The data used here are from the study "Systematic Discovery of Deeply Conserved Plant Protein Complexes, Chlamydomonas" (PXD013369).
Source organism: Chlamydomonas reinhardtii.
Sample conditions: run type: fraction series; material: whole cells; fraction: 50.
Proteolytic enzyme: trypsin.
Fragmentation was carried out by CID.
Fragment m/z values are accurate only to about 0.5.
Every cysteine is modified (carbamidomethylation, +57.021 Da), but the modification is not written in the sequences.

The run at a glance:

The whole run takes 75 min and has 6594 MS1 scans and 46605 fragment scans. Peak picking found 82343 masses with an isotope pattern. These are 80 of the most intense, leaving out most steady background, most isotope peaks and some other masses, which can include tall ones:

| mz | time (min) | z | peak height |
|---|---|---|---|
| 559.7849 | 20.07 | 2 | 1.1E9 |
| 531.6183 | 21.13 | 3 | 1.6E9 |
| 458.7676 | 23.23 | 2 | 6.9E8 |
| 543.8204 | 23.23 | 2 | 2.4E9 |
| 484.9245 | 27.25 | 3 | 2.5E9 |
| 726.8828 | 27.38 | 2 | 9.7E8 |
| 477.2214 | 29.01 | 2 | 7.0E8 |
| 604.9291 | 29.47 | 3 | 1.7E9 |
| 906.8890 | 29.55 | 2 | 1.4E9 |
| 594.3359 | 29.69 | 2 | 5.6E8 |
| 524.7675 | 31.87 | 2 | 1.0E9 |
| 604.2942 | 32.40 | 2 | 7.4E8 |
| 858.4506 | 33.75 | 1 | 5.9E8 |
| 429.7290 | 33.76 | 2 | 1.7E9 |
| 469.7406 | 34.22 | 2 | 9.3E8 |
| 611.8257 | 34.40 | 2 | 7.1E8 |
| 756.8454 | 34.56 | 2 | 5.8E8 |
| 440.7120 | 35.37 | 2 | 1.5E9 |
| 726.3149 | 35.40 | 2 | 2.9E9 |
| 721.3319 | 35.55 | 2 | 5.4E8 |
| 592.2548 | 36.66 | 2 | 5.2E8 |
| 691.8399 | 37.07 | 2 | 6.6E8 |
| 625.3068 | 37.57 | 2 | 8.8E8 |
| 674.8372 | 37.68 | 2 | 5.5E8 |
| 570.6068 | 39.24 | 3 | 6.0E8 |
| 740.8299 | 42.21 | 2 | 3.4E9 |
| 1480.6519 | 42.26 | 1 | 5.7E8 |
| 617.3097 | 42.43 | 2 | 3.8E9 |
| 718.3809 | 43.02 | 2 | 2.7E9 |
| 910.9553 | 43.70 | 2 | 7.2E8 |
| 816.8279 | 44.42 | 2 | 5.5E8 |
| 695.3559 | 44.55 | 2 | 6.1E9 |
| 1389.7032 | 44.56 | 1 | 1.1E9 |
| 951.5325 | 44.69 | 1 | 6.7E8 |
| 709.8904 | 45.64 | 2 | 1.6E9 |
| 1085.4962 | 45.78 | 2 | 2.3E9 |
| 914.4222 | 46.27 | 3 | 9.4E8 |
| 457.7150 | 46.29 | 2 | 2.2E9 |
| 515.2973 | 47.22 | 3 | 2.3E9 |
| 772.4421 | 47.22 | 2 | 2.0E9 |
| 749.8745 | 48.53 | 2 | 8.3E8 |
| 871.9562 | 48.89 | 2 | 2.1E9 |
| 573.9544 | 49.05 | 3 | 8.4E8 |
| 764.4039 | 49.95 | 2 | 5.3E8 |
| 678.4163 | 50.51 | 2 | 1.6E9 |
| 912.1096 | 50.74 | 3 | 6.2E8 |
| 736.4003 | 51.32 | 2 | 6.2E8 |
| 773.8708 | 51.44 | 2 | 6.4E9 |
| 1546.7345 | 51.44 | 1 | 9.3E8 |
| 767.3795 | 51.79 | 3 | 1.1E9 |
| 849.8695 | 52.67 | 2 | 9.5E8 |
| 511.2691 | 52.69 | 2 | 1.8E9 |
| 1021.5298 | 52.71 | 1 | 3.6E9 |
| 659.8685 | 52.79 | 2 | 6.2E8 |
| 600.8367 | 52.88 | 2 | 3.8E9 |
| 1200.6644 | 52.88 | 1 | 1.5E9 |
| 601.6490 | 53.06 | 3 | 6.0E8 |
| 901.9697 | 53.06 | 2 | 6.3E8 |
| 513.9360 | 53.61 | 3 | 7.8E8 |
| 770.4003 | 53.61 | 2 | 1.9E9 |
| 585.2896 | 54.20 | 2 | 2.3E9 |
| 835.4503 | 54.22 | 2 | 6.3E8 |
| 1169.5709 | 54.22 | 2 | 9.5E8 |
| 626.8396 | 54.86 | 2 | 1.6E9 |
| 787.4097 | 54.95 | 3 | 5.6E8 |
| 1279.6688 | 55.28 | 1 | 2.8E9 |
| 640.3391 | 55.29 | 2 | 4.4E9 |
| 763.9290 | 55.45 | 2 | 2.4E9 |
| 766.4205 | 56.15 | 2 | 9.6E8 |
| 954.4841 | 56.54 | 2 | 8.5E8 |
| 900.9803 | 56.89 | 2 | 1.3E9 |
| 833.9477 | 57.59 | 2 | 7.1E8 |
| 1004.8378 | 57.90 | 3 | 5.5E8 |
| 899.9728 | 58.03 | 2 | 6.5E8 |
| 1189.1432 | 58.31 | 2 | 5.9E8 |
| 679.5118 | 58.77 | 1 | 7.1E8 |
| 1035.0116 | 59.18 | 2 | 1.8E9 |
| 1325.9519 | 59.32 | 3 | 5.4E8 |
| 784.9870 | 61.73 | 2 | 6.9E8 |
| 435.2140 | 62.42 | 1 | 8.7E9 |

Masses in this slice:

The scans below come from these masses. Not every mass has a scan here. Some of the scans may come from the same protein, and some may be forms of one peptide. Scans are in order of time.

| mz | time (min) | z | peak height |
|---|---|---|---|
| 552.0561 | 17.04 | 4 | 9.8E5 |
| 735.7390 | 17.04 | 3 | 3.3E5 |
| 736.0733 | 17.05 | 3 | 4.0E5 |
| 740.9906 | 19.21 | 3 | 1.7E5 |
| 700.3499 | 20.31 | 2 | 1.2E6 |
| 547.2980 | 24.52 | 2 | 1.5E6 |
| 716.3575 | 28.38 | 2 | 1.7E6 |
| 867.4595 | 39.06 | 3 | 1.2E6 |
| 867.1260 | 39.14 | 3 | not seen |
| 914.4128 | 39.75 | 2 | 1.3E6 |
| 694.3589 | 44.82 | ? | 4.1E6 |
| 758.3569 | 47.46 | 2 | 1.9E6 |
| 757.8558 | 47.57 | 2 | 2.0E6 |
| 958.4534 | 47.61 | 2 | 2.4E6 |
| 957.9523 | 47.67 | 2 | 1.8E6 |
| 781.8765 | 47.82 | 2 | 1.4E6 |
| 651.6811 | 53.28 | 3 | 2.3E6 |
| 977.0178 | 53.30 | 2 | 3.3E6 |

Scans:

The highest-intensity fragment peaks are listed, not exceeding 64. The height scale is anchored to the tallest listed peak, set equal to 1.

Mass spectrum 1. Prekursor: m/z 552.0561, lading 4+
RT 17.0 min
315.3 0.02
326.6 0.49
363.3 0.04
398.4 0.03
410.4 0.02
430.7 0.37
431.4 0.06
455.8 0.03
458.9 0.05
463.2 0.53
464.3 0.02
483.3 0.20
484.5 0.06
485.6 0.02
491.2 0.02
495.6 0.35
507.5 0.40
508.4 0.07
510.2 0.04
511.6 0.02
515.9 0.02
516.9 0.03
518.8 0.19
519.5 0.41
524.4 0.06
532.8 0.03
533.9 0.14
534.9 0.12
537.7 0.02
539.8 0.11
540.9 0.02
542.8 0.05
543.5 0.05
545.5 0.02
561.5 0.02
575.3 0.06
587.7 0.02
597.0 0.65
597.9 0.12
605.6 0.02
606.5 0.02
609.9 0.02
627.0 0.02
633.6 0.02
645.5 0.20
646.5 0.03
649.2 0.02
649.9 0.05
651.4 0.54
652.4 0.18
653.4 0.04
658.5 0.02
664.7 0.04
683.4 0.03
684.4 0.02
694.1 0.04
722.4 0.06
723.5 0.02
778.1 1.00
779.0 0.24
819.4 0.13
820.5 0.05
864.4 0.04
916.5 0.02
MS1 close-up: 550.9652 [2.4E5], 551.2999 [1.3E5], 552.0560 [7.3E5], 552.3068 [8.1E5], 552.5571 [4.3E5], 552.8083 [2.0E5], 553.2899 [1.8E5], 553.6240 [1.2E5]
Peaks accounted for:
315.3	y3 +PAK
483.3	y5 +PA
651.4	y7 +PA
722.4	y8 +A
819.4	y9 +P
916.5	y10 +P
507.5	y11^2 +P
542.8	y12^2 +A
683.4	b6
597.0	b12^2
645.5	b13^2 +P
430.7	b13^3
694.1	b14^2 +P
463.2	b14^3
495.6	b15^3 +P
778.1	b16^2 +A
484.5	y5 isotope
652.4	y7 isotope
684.4	b6 isotope
723.5	y8 isotope
820.5	y9 isotope
Candidate: AEKPQEKPAAAAPPPAPAPAPAK
ID confidence: fairly confident
Other contenders: n/a

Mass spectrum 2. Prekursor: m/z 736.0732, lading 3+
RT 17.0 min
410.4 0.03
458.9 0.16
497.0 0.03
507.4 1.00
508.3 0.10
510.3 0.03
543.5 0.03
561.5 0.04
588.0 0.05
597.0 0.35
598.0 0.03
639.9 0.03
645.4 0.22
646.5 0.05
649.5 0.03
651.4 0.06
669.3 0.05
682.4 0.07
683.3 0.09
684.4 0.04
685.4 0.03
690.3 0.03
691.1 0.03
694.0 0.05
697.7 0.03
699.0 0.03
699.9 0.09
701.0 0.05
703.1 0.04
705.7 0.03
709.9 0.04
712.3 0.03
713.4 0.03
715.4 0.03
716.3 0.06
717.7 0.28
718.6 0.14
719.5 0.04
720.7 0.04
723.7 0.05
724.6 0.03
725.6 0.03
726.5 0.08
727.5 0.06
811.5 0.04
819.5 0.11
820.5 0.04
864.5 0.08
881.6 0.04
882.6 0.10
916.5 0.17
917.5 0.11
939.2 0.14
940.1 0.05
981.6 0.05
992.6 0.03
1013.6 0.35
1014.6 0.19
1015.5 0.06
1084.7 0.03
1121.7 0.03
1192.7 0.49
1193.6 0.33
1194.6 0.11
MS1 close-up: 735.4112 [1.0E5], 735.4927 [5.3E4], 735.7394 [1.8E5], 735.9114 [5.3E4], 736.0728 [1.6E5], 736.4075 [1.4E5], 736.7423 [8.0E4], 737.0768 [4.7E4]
Peaks accounted for:
651.4	y7
819.5	y9 +PA
916.5	y10 +P
458.9	y10^2
1013.6	y11 +P
507.4	y11^2
1084.7	y12 +A
649.5	y15^2 +AAA
939.2	y20^2
683.3	b6
811.5	b7 +K
1121.7	b11
561.5	b11^2
1192.7	b12 +A
597.0	b12^2
645.4	b13^2 +P
694.0	b14^2 +P
684.4	b6 isotope
820.5	y9 isotope
917.5	y10 isotope
1014.6	y11 isotope
1193.6	b12 isotope
Candidate: AEKPQEKPAAAAPPPAPAPAPAK picked at isotope +1
ID confidence: fairly confident
Other contenders: n/a

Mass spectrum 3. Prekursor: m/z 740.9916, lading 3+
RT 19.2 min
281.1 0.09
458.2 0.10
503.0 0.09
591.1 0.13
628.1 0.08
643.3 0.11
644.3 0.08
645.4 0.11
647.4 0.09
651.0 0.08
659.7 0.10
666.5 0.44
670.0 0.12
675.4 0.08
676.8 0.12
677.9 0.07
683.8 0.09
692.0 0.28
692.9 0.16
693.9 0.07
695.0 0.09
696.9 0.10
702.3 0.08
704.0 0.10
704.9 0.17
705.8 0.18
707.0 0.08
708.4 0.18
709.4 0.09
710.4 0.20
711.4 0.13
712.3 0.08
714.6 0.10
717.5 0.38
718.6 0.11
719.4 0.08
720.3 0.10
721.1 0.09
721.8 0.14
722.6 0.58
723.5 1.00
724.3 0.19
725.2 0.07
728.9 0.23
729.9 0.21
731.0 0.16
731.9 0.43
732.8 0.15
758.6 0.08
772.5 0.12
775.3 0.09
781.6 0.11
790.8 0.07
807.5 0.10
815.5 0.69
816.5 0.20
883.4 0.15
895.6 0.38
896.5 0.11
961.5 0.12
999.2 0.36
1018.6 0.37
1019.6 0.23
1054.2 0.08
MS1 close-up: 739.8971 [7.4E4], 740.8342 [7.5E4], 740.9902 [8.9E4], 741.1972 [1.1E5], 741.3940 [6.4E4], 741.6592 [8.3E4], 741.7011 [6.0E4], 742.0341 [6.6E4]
Peaks accounted for:
775.3	y8
702.3	y13^2
815.5	y15^2 +PE
895.6	y16^2 +C
1018.6	y18^2 +DM
1054.2	y19^2 +A
591.1	b5
659.7	b11^2
723.5	b12^2 +Q
Candidate: IADMCPEDKEQQEQGEGGAK picked at isotope +1
ID confidence: leaning
Other contenders: n/a

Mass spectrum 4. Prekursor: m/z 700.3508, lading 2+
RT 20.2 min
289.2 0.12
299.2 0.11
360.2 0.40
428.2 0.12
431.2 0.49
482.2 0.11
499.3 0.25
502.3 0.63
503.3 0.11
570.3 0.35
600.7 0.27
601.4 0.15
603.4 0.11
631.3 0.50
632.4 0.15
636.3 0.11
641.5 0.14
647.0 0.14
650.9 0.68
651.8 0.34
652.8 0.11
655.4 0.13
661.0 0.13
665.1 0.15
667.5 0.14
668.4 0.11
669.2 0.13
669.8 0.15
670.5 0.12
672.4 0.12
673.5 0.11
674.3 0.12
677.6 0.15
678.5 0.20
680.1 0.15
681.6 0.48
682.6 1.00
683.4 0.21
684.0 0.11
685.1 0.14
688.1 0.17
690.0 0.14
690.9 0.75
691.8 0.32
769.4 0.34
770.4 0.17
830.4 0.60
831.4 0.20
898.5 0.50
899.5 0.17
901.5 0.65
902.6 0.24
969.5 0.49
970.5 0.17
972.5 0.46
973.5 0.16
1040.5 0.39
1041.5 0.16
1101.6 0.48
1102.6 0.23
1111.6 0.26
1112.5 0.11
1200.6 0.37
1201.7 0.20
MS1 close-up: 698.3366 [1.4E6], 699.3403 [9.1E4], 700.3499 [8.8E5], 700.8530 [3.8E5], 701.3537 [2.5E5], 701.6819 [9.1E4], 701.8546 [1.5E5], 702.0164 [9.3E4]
Peaks accounted for:
289.2	y2 +NR
360.2	y3 +A
431.2	y4 +A
502.3	y5 +A
631.3	y6 +E
830.4	y8 +QA
901.5	y9 +A
972.5	y10 +A
1101.6	y11 +E
1200.6	y12 +V
665.1	y13^2 +Q
299.2	b3 +AQV
428.2	b4 +E
499.3	b5 +A
570.3	b6 +A
769.4	b8 +QA
898.5	b9 +E
969.5	b10 +A
1040.5	b11 +A
1111.6	b12 +A
482.2	b5-NH3
503.3	y5 isotope
632.4	y6 isotope
770.4	b8 isotope
831.4	y8 isotope
899.5	b9 isotope
902.6	y9 isotope
970.5	b10 isotope
973.5	y10 isotope
1041.5	b11 isotope
1102.6	y11 isotope
1112.5	b12 isotope
1201.7	y12 isotope
Candidate: AQVEAAQAEAAANR
ID confidence: confident
Other contenders: n/a

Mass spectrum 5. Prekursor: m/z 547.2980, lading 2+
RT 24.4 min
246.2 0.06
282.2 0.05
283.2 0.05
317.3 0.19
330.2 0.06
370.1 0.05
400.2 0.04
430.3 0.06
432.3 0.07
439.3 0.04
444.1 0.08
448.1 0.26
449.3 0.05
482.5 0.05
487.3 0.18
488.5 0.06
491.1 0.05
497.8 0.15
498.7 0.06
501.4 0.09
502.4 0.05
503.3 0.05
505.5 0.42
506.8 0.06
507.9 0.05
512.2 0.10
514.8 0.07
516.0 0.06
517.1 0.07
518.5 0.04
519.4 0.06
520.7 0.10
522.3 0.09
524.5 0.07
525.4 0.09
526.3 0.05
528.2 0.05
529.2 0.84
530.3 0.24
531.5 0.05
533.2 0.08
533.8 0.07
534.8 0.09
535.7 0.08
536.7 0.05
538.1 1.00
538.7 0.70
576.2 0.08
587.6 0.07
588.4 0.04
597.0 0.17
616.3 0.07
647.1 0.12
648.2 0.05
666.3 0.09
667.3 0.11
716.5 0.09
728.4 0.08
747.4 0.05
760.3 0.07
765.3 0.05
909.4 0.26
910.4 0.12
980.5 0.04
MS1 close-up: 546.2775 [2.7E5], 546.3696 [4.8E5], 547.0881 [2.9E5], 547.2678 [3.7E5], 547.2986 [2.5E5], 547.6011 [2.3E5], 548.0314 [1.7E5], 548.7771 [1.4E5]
Peaks accounted for:
439.3	y3 +YEK
666.3	y5 +QV
765.3	y6 +V
909.4	y8 +GS
980.5	y9 +A
747.4	y6-H2O
538.7	precursor-H2O^2
910.4	y8 isotope
Candidate: LAGSVQVYEK
ID confidence: leaning
Other contenders: n/a

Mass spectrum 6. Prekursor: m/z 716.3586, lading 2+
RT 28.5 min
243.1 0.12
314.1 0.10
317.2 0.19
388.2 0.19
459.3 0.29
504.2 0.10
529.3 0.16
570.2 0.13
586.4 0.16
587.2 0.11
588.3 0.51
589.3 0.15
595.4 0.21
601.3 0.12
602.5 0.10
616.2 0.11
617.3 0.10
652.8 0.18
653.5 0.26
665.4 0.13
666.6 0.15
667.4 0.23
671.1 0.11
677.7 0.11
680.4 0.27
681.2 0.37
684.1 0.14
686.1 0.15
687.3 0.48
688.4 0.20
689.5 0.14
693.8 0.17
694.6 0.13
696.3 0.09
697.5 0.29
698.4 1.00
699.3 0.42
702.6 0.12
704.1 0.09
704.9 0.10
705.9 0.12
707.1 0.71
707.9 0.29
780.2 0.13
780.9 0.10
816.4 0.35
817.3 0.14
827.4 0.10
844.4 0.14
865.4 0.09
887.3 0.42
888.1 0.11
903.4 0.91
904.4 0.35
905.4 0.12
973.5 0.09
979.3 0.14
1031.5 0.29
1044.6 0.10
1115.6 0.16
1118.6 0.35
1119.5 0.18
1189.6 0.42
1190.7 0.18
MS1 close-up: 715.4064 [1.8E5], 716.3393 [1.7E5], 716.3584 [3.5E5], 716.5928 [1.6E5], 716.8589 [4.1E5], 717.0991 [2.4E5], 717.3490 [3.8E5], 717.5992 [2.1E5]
Peaks accounted for:
317.2	y3 +AAR
388.2	y4 +A
459.3	y5 +A
588.3	y6 +E
687.3	y7 +V
816.4	y8 +E
903.4	y9 +S
1031.5	y10 +Q
1118.6	y11 +S
1189.6	y12 +A
595.4	y12^2
243.1	b2 +LE
314.1	b3 +A
529.3	b5 +SQ
616.2	b6 +S
844.4	b8 +EV
973.5	b9 +E
1044.6	b10 +A
1115.6	b11 +A
827.4	b8-NH3
707.1	precursor-H2O^2
589.3	y6 isotope
688.4	y7 isotope
817.3	y8 isotope
904.4	y9 isotope
1119.5	y11 isotope
1190.7	y12 isotope
Candidate: LEASQSEVEAAAAR
ID confidence: confident
Other contenders: n/a

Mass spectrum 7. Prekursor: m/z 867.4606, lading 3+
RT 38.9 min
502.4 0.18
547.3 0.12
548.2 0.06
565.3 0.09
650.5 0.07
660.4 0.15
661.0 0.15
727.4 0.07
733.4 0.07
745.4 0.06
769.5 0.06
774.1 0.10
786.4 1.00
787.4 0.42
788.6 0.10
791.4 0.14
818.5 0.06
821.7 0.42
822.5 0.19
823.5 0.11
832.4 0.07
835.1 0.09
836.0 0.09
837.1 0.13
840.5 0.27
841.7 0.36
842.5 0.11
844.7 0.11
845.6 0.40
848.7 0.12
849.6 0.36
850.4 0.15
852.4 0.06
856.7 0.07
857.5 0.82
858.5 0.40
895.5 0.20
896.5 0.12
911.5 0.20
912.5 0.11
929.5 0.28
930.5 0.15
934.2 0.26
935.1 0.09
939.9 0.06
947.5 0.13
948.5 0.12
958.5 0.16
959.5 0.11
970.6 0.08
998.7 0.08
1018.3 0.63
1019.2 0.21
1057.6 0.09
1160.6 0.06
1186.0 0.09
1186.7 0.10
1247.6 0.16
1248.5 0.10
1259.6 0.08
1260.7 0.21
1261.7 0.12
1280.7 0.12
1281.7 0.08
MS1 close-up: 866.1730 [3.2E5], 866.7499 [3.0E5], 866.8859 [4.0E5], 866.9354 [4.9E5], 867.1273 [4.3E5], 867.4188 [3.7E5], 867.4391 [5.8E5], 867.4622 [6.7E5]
Peaks accounted for:
895.5	y8
660.4	y12^2
821.7	y15^2 +PPQ
934.2	y17^2 +PQ
1018.3	y19^2 +PA
565.3	b5
733.4	b7 +PA
958.5	b9 +PQ
1280.7	b12 +PPQ
547.3	b5-H2O
896.5	y8 isotope
959.5	b9 isotope
1281.7	b12 isotope
Candidate: EQPPIPAPQPPQPQAQPQAQVQPK picked at isotope +1
ID confidence: tentative
Other contenders: n/a

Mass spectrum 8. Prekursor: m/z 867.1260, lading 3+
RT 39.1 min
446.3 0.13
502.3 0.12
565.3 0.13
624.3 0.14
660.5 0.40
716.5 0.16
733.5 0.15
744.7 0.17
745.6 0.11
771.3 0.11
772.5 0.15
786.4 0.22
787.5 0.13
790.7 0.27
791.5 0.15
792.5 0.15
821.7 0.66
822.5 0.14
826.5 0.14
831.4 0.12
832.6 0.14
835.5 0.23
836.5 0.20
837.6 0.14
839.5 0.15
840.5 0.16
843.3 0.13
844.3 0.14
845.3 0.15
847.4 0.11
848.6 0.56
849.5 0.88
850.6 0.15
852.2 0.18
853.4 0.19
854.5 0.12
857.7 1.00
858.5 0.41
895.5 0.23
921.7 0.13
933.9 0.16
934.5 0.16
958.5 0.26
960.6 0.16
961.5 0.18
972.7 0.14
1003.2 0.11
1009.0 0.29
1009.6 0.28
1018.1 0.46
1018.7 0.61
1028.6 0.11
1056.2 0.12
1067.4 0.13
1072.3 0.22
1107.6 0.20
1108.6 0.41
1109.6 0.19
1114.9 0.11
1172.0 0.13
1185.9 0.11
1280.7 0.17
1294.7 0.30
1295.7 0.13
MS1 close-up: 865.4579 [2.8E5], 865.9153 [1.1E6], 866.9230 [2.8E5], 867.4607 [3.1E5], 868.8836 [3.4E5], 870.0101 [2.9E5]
Peaks accounted for:
895.5	y8
660.5	y12^2
821.7	y15^2 +PPQ
933.9	y17^2 +PQ
1018.1	y19^2 +PA
1172.0	y22^2 +PPI
565.3	b5
733.5	b7 +PA
958.5	b9 +PQ
1280.7	b12 +PPQ
Candidate: EQPPIPAPQPPQPQAQPQAQVQPK
ID confidence: fairly confident
Other contenders: n/a

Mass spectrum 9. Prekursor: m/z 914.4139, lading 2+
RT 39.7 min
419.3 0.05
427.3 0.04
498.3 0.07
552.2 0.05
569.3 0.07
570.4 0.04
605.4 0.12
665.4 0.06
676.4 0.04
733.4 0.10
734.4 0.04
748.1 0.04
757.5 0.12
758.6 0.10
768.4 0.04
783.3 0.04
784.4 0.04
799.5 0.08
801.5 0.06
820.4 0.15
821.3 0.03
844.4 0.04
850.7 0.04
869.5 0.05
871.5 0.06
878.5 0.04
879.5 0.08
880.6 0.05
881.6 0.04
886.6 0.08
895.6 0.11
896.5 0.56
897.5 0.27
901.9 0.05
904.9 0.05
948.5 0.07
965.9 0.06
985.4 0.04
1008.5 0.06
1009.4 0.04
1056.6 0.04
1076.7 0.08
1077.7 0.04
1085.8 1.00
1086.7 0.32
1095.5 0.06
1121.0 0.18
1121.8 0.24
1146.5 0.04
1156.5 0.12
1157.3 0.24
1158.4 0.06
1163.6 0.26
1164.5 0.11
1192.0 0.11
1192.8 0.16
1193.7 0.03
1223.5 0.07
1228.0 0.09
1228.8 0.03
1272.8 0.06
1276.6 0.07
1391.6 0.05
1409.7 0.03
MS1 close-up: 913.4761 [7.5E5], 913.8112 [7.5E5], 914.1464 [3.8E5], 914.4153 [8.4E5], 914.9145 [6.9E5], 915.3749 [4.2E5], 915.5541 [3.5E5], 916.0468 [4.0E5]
Peaks accounted for:
419.3	y3 +DER
605.4	y5 +SV
676.4	y6 +A
733.4	y7 +G
820.4	y8 +S
948.5	y9 +Q
1076.7	y10 +Q
1163.6	y11 +S
1276.6	y12 +I
552.2	b5
665.4	b6 +I
1008.5	b9 +SQQ
1095.5	b10 +S
1223.5	b12 +GA
1409.7	b14 +SV
1146.5	y11-NH3
1391.6	b14-H2O
821.3	y8 isotope
1009.4	b9 isotope
1077.7	y10 isotope
1164.5	y11 isotope
Candidate: AFDSMISQQSGASVDER
ID confidence: confident
Other contenders: n/a

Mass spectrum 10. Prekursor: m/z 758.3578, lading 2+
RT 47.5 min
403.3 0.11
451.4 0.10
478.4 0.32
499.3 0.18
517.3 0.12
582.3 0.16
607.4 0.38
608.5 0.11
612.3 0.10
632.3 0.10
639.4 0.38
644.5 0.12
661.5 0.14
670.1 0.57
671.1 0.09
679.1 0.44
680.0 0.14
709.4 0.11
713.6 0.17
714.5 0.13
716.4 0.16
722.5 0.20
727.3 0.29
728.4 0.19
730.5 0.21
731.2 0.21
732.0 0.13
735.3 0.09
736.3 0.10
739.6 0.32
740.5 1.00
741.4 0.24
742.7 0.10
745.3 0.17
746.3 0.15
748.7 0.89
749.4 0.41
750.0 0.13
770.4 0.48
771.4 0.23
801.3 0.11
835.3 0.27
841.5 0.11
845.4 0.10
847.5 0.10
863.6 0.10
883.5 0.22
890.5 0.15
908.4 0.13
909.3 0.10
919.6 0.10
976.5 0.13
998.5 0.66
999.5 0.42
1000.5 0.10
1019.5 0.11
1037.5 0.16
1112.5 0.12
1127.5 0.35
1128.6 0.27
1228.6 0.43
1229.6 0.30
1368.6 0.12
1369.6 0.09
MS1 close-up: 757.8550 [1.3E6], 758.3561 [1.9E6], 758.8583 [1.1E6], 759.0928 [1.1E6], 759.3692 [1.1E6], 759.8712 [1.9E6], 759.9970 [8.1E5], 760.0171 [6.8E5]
Peaks accounted for:
478.4	y4
607.4	y5 +E
770.4	y6 +Y
883.5	y7 +L
998.5	y8 +D
1127.5	y9 +E
1228.6	y10 +T
679.1	y11^2 +Q
722.5	y12^2 +S
517.3	b5
632.3	b6 +D
745.3	b7 +L
908.4	b8 +Y
1037.5	b9 +E
1368.6	b12 +SML
499.3	b5-H2O
727.3	b7-H2O
890.5	b8-H2O
1019.5	b9-H2O
748.7	precursor-H2O^2
608.5	y5 isotope
771.4	y6 isotope
999.5	y8 isotope
1128.6	y9 isotope
1229.6	y10 isotope
1369.6	b12 isotope
Candidate: ASQTEDLYESMLK picked at isotope +1
ID confidence: confident
Other contenders: n/a

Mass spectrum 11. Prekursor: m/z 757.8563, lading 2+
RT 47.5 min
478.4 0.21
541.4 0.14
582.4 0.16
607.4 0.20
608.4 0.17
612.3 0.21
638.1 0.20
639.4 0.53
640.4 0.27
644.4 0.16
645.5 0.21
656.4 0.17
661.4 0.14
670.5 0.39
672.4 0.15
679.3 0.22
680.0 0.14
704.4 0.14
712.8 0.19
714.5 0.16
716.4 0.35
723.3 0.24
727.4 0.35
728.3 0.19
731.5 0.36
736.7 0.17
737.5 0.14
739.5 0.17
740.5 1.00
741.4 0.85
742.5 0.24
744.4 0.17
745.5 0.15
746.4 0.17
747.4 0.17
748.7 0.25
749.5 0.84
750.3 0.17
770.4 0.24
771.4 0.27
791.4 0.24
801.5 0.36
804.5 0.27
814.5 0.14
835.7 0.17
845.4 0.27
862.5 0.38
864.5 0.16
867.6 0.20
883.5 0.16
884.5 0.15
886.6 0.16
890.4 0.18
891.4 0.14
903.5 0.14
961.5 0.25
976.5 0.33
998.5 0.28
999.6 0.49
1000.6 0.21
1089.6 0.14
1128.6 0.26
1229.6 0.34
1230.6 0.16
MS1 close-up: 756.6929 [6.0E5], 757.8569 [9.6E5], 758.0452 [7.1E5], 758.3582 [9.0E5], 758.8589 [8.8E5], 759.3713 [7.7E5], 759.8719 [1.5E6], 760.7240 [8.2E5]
Peaks accounted for:
478.4	y4
607.4	y5 +E
770.4	y6 +Y
883.5	y7 +L
998.5	y8 +D
890.4	b8-H2O
748.7	precursor-H2O^2
Candidate: ASQTEDLYESMLK
ID confidence: confident
Other contenders: n/a

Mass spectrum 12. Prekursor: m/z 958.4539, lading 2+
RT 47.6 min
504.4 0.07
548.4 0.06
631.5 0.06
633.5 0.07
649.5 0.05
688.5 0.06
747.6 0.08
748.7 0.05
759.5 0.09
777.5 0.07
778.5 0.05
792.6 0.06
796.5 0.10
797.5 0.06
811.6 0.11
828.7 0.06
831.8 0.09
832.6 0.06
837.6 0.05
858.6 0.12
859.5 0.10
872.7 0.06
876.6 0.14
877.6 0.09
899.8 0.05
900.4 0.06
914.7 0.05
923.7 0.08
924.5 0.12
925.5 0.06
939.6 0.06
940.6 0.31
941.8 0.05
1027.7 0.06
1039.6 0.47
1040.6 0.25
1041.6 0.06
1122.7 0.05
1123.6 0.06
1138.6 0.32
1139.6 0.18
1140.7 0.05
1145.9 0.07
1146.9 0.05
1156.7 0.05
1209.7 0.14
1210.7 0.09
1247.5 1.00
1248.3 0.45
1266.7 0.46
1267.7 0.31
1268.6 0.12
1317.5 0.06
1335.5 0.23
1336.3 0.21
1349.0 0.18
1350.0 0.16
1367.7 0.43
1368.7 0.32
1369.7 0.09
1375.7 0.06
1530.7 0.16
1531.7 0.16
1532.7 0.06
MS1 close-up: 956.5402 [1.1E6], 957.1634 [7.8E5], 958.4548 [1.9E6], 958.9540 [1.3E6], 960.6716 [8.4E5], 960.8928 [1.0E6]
Peaks accounted for:
504.4	y4
633.5	y5 +E
796.5	y6 +Y
924.5	y7 +Q
1039.6	y8 +D
1138.6	y9 +V
1209.7	y10 +A
1266.7	y11 +G
1367.7	y12 +T
1530.7	y13 +Y
548.4	b5
649.5	b6 +T
777.5	b8 +GA
876.6	b9 +V
631.5	b6-H2O
688.5	b7-H2O
759.5	b8-H2O
858.6	b9-H2O
797.5	y6 isotope
877.6	b9 isotope
925.5	y7 isotope
1040.6	y8 isotope
1139.6	y9 isotope
1210.7	y10 isotope
1267.7	y11 isotope
1368.7	y12 isotope
1531.7	y13 isotope
Candidate: LEAAYTGAVDQYEDLEK picked at isotope +1
ID confidence: confident
Other contenders: n/a

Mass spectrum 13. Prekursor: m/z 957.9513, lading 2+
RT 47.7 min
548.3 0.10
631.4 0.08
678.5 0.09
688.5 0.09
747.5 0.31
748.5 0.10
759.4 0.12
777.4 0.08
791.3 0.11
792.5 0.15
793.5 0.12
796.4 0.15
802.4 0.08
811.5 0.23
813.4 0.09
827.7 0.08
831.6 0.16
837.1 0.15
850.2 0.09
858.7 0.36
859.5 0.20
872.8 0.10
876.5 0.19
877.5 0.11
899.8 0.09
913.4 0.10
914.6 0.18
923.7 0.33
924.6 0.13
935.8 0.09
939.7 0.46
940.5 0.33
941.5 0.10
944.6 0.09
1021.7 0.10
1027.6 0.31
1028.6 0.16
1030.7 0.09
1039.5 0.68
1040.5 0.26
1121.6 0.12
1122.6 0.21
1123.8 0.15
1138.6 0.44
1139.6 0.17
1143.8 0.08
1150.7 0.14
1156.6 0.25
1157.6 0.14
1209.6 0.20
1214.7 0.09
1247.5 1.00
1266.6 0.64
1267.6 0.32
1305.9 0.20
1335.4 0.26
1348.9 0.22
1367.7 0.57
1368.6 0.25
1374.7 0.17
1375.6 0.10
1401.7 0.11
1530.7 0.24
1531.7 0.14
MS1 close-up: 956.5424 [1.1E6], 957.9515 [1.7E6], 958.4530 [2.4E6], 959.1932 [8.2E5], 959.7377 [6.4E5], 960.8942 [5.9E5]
Peaks accounted for:
796.4	y6
1039.5	y8 +DQ
1138.6	y9 +V
1209.6	y10 +A
1266.6	y11 +G
1367.7	y12 +T
1530.7	y13 +Y
837.1	y15^2 +AA
548.3	b5
777.4	b8 +TGA
876.5	b9 +V
631.4	b6-H2O
759.4	b8-H2O
877.5	b9 isotope
1040.5	y8 isotope
1139.6	y9 isotope
1267.6	y11 isotope
1368.6	y12 isotope
1531.7	y13 isotope
Candidate: LEAAYTGAVDQYEDLEK
ID confidence: confident
Other contenders: n/a

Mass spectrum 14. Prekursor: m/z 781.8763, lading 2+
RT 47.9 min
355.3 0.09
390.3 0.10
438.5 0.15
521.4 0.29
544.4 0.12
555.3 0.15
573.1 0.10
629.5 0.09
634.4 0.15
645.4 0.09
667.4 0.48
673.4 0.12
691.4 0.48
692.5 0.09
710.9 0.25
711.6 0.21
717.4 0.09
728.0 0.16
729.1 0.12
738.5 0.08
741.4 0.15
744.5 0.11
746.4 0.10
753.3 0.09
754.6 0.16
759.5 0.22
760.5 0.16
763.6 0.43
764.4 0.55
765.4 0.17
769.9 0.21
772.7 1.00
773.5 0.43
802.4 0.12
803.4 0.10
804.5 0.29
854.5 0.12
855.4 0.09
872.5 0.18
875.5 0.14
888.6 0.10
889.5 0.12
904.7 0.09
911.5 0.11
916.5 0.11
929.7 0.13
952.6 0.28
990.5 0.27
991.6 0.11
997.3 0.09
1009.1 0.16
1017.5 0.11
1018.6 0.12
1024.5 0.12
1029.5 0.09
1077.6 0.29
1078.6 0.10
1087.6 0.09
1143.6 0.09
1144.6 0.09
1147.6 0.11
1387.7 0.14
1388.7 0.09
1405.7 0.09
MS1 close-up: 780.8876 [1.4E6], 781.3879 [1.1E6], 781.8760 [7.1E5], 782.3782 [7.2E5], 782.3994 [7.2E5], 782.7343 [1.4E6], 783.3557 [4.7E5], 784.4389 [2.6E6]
Peaks accounted for:
390.3	y3 +QSR
521.4	y4 +M
634.4	y5 +L
691.4	y6 +G
804.5	y7 +L
990.5	y9 +GE
1077.6	y10 +S
717.4	y13^2 +QDL
872.5	b8
673.4	y6-H2O
916.5	y8-NH3
355.3	b3-H2O
555.3	b5-H2O
741.4	b7-H2O
854.5	b8-H2O
911.5	b9-H2O
1024.5	b10-H2O
772.7	precursor-H2O^2
692.5	y6 isotope
991.6	y9 isotope
1078.6	y10 isotope
Candidate: EQDLSGELGLMQSR
ID confidence: confident
Other contenders: n/a

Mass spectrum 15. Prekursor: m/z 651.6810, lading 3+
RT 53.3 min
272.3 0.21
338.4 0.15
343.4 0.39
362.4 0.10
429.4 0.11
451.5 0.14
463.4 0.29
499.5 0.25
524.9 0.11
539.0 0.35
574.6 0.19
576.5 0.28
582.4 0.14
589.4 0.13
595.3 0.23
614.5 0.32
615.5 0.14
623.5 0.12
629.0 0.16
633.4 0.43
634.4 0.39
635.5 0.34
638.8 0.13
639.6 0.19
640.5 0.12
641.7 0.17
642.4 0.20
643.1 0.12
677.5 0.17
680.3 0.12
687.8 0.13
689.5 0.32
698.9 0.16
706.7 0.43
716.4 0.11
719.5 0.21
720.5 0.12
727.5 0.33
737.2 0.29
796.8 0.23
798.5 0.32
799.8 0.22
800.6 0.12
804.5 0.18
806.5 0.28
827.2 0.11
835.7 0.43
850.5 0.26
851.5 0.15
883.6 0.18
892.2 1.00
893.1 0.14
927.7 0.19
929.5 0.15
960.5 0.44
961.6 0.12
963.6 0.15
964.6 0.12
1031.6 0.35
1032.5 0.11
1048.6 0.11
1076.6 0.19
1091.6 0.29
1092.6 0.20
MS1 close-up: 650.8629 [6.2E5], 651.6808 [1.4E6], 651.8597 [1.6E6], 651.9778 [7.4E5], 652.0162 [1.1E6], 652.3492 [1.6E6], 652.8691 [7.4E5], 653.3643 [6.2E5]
Peaks accounted for:
362.4	y3 +SQK
463.4	y4 +T
576.5	y5 +I
677.5	y6 +T
806.5	y7 +E
1091.6	y10 +DAV
835.7	y15^2
892.2	y16^2 +L
927.7	y17^2 +A
1048.6	b10
524.9	b10^2
574.6	b11^2 +V
638.8	b12^2 +E
689.5	b13^2 +T
796.8	b15^2 +IT
737.2	b14-H2O^2
595.3	y16^3 or b6-NH3
1092.6	y10 isotope
Candidate: VALAEQLHDAVETITSQK
ID confidence: confident
Other contenders: n/a

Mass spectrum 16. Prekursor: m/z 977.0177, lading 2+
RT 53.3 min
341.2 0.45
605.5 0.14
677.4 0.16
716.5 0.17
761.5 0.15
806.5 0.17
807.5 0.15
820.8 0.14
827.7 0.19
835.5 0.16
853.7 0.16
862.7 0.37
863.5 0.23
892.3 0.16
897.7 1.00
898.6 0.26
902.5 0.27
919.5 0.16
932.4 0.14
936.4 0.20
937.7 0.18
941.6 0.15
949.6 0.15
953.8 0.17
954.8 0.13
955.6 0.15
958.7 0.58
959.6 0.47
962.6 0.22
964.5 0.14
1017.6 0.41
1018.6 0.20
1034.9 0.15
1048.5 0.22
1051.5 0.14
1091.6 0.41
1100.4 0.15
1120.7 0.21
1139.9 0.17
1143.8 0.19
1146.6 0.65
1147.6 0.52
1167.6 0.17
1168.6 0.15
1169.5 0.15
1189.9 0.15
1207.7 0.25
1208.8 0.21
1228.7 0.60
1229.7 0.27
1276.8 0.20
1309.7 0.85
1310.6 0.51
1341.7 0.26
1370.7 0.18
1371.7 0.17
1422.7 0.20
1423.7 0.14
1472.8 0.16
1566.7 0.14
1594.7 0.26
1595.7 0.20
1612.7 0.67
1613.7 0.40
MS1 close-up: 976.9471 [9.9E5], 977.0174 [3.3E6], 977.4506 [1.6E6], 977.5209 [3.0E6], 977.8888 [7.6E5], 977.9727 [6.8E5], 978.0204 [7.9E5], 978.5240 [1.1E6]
The same neutral mass as scan 15, in a different charge state and at about the same time. The peaks in common include scan 15's b10, y6, y7, y10, y15^2 and y16^2.
Peaks accounted for:
677.4	y6
806.5	y7 +E
1091.6	y10 +DAV
1228.7	y11 +H
1341.7	y12 +L
835.5	y15^2 +AEQ
892.3	y16^2 +L
862.7	b8
1048.5	b10 +DA
1276.8	b12 +VE
1472.8	b14-H2O
949.6	a9
863.5	b8 isotope
1229.7	y11 isotope
Candidate: VALAEQLHDAVETITSQK
ID confidence: fairly confident
Other contenders: n/a

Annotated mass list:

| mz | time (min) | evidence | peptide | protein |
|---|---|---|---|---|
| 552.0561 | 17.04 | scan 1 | AEKPQEKPAAAAPPPAPAPAPAK | CBM20 domain-containing protein (A0A2K3DEH1) |
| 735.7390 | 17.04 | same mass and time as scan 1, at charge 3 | AEKPQEKPAAAAPPPAPAPAPAK | CBM20 domain-containing protein (A0A2K3DEH1) |
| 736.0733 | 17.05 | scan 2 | AEKPQEKPAAAAPPPAPAPAPAK picked at isotope +1 | CBM20 domain-containing protein (A0A2K3DEH1) |
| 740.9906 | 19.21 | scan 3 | IADMCPEDKEQQEQGEGGAK picked at isotope +1 (uncertain) | CBM20 domain-containing protein (A0A2K3DEH1), if the peptide is right |
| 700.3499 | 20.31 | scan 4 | AQVEAAQAEAAANR | CBM20 domain-containing protein (A0A2K3DEH1) |
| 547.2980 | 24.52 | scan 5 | LAGSVQVYEK (uncertain) | CBM20 domain-containing protein (A0A2K3DEH1), if the peptide is right |
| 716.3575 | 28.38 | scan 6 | LEASQSEVEAAAAR | CBM20 domain-containing protein (A0A2K3DEH1) |
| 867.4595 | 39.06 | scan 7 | EQPPIPAPQPPQPQAQPQAQVQPK picked at isotope +1 (uncertain) | CBM20 domain-containing protein (A0A2K3DEH1), if the peptide is right |
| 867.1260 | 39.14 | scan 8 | EQPPIPAPQPPQPQAQPQAQVQPK | CBM20 domain-containing protein (A0A2K3DEH1) |
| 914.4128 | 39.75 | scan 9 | AFDSMISQQSGASVDER | CBM20 domain-containing protein (A0A2K3DEH1) |
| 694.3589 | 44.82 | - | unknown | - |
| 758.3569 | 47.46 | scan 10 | ASQTEDLYESMLK picked at isotope +1 | CBM20 domain-containing protein (A0A2K3DEH1) |
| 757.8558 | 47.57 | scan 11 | ASQTEDLYESMLK | CBM20 domain-containing protein (A0A2K3DEH1) |
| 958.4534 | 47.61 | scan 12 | LEAAYTGAVDQYEDLEK picked at isotope +1 | CBM20 domain-containing protein (A0A2K3DEH1) |
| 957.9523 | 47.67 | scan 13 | LEAAYTGAVDQYEDLEK | CBM20 domain-containing protein (A0A2K3DEH1) |
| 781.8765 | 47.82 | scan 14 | EQDLSGELGLMQSR | CBM20 domain-containing protein (A0A2K3DEH1) |
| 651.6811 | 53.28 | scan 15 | VALAEQLHDAVETITSQK | CBM20 domain-containing protein (A0A2K3DEH1) |
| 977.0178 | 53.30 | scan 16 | VALAEQLHDAVETITSQK | CBM20 domain-containing protein (A0A2K3DEH1) |

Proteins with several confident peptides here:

- Scans 1, 2, 4, 6, 8, 9, 10, 11, 12, 13, 14, 15 and 16: 9 peptides of CBM20 domain-containing protein (CHLRE_09g394621v5, A0A2K3DEH1). These scans cover residues 515-531, 773-786, 803-816, 869-885, 957-969, 1143-1156, 1221-1238 and 1436-1482 of its 1816 residues. Scans 3, 5 and 7 may belong here too.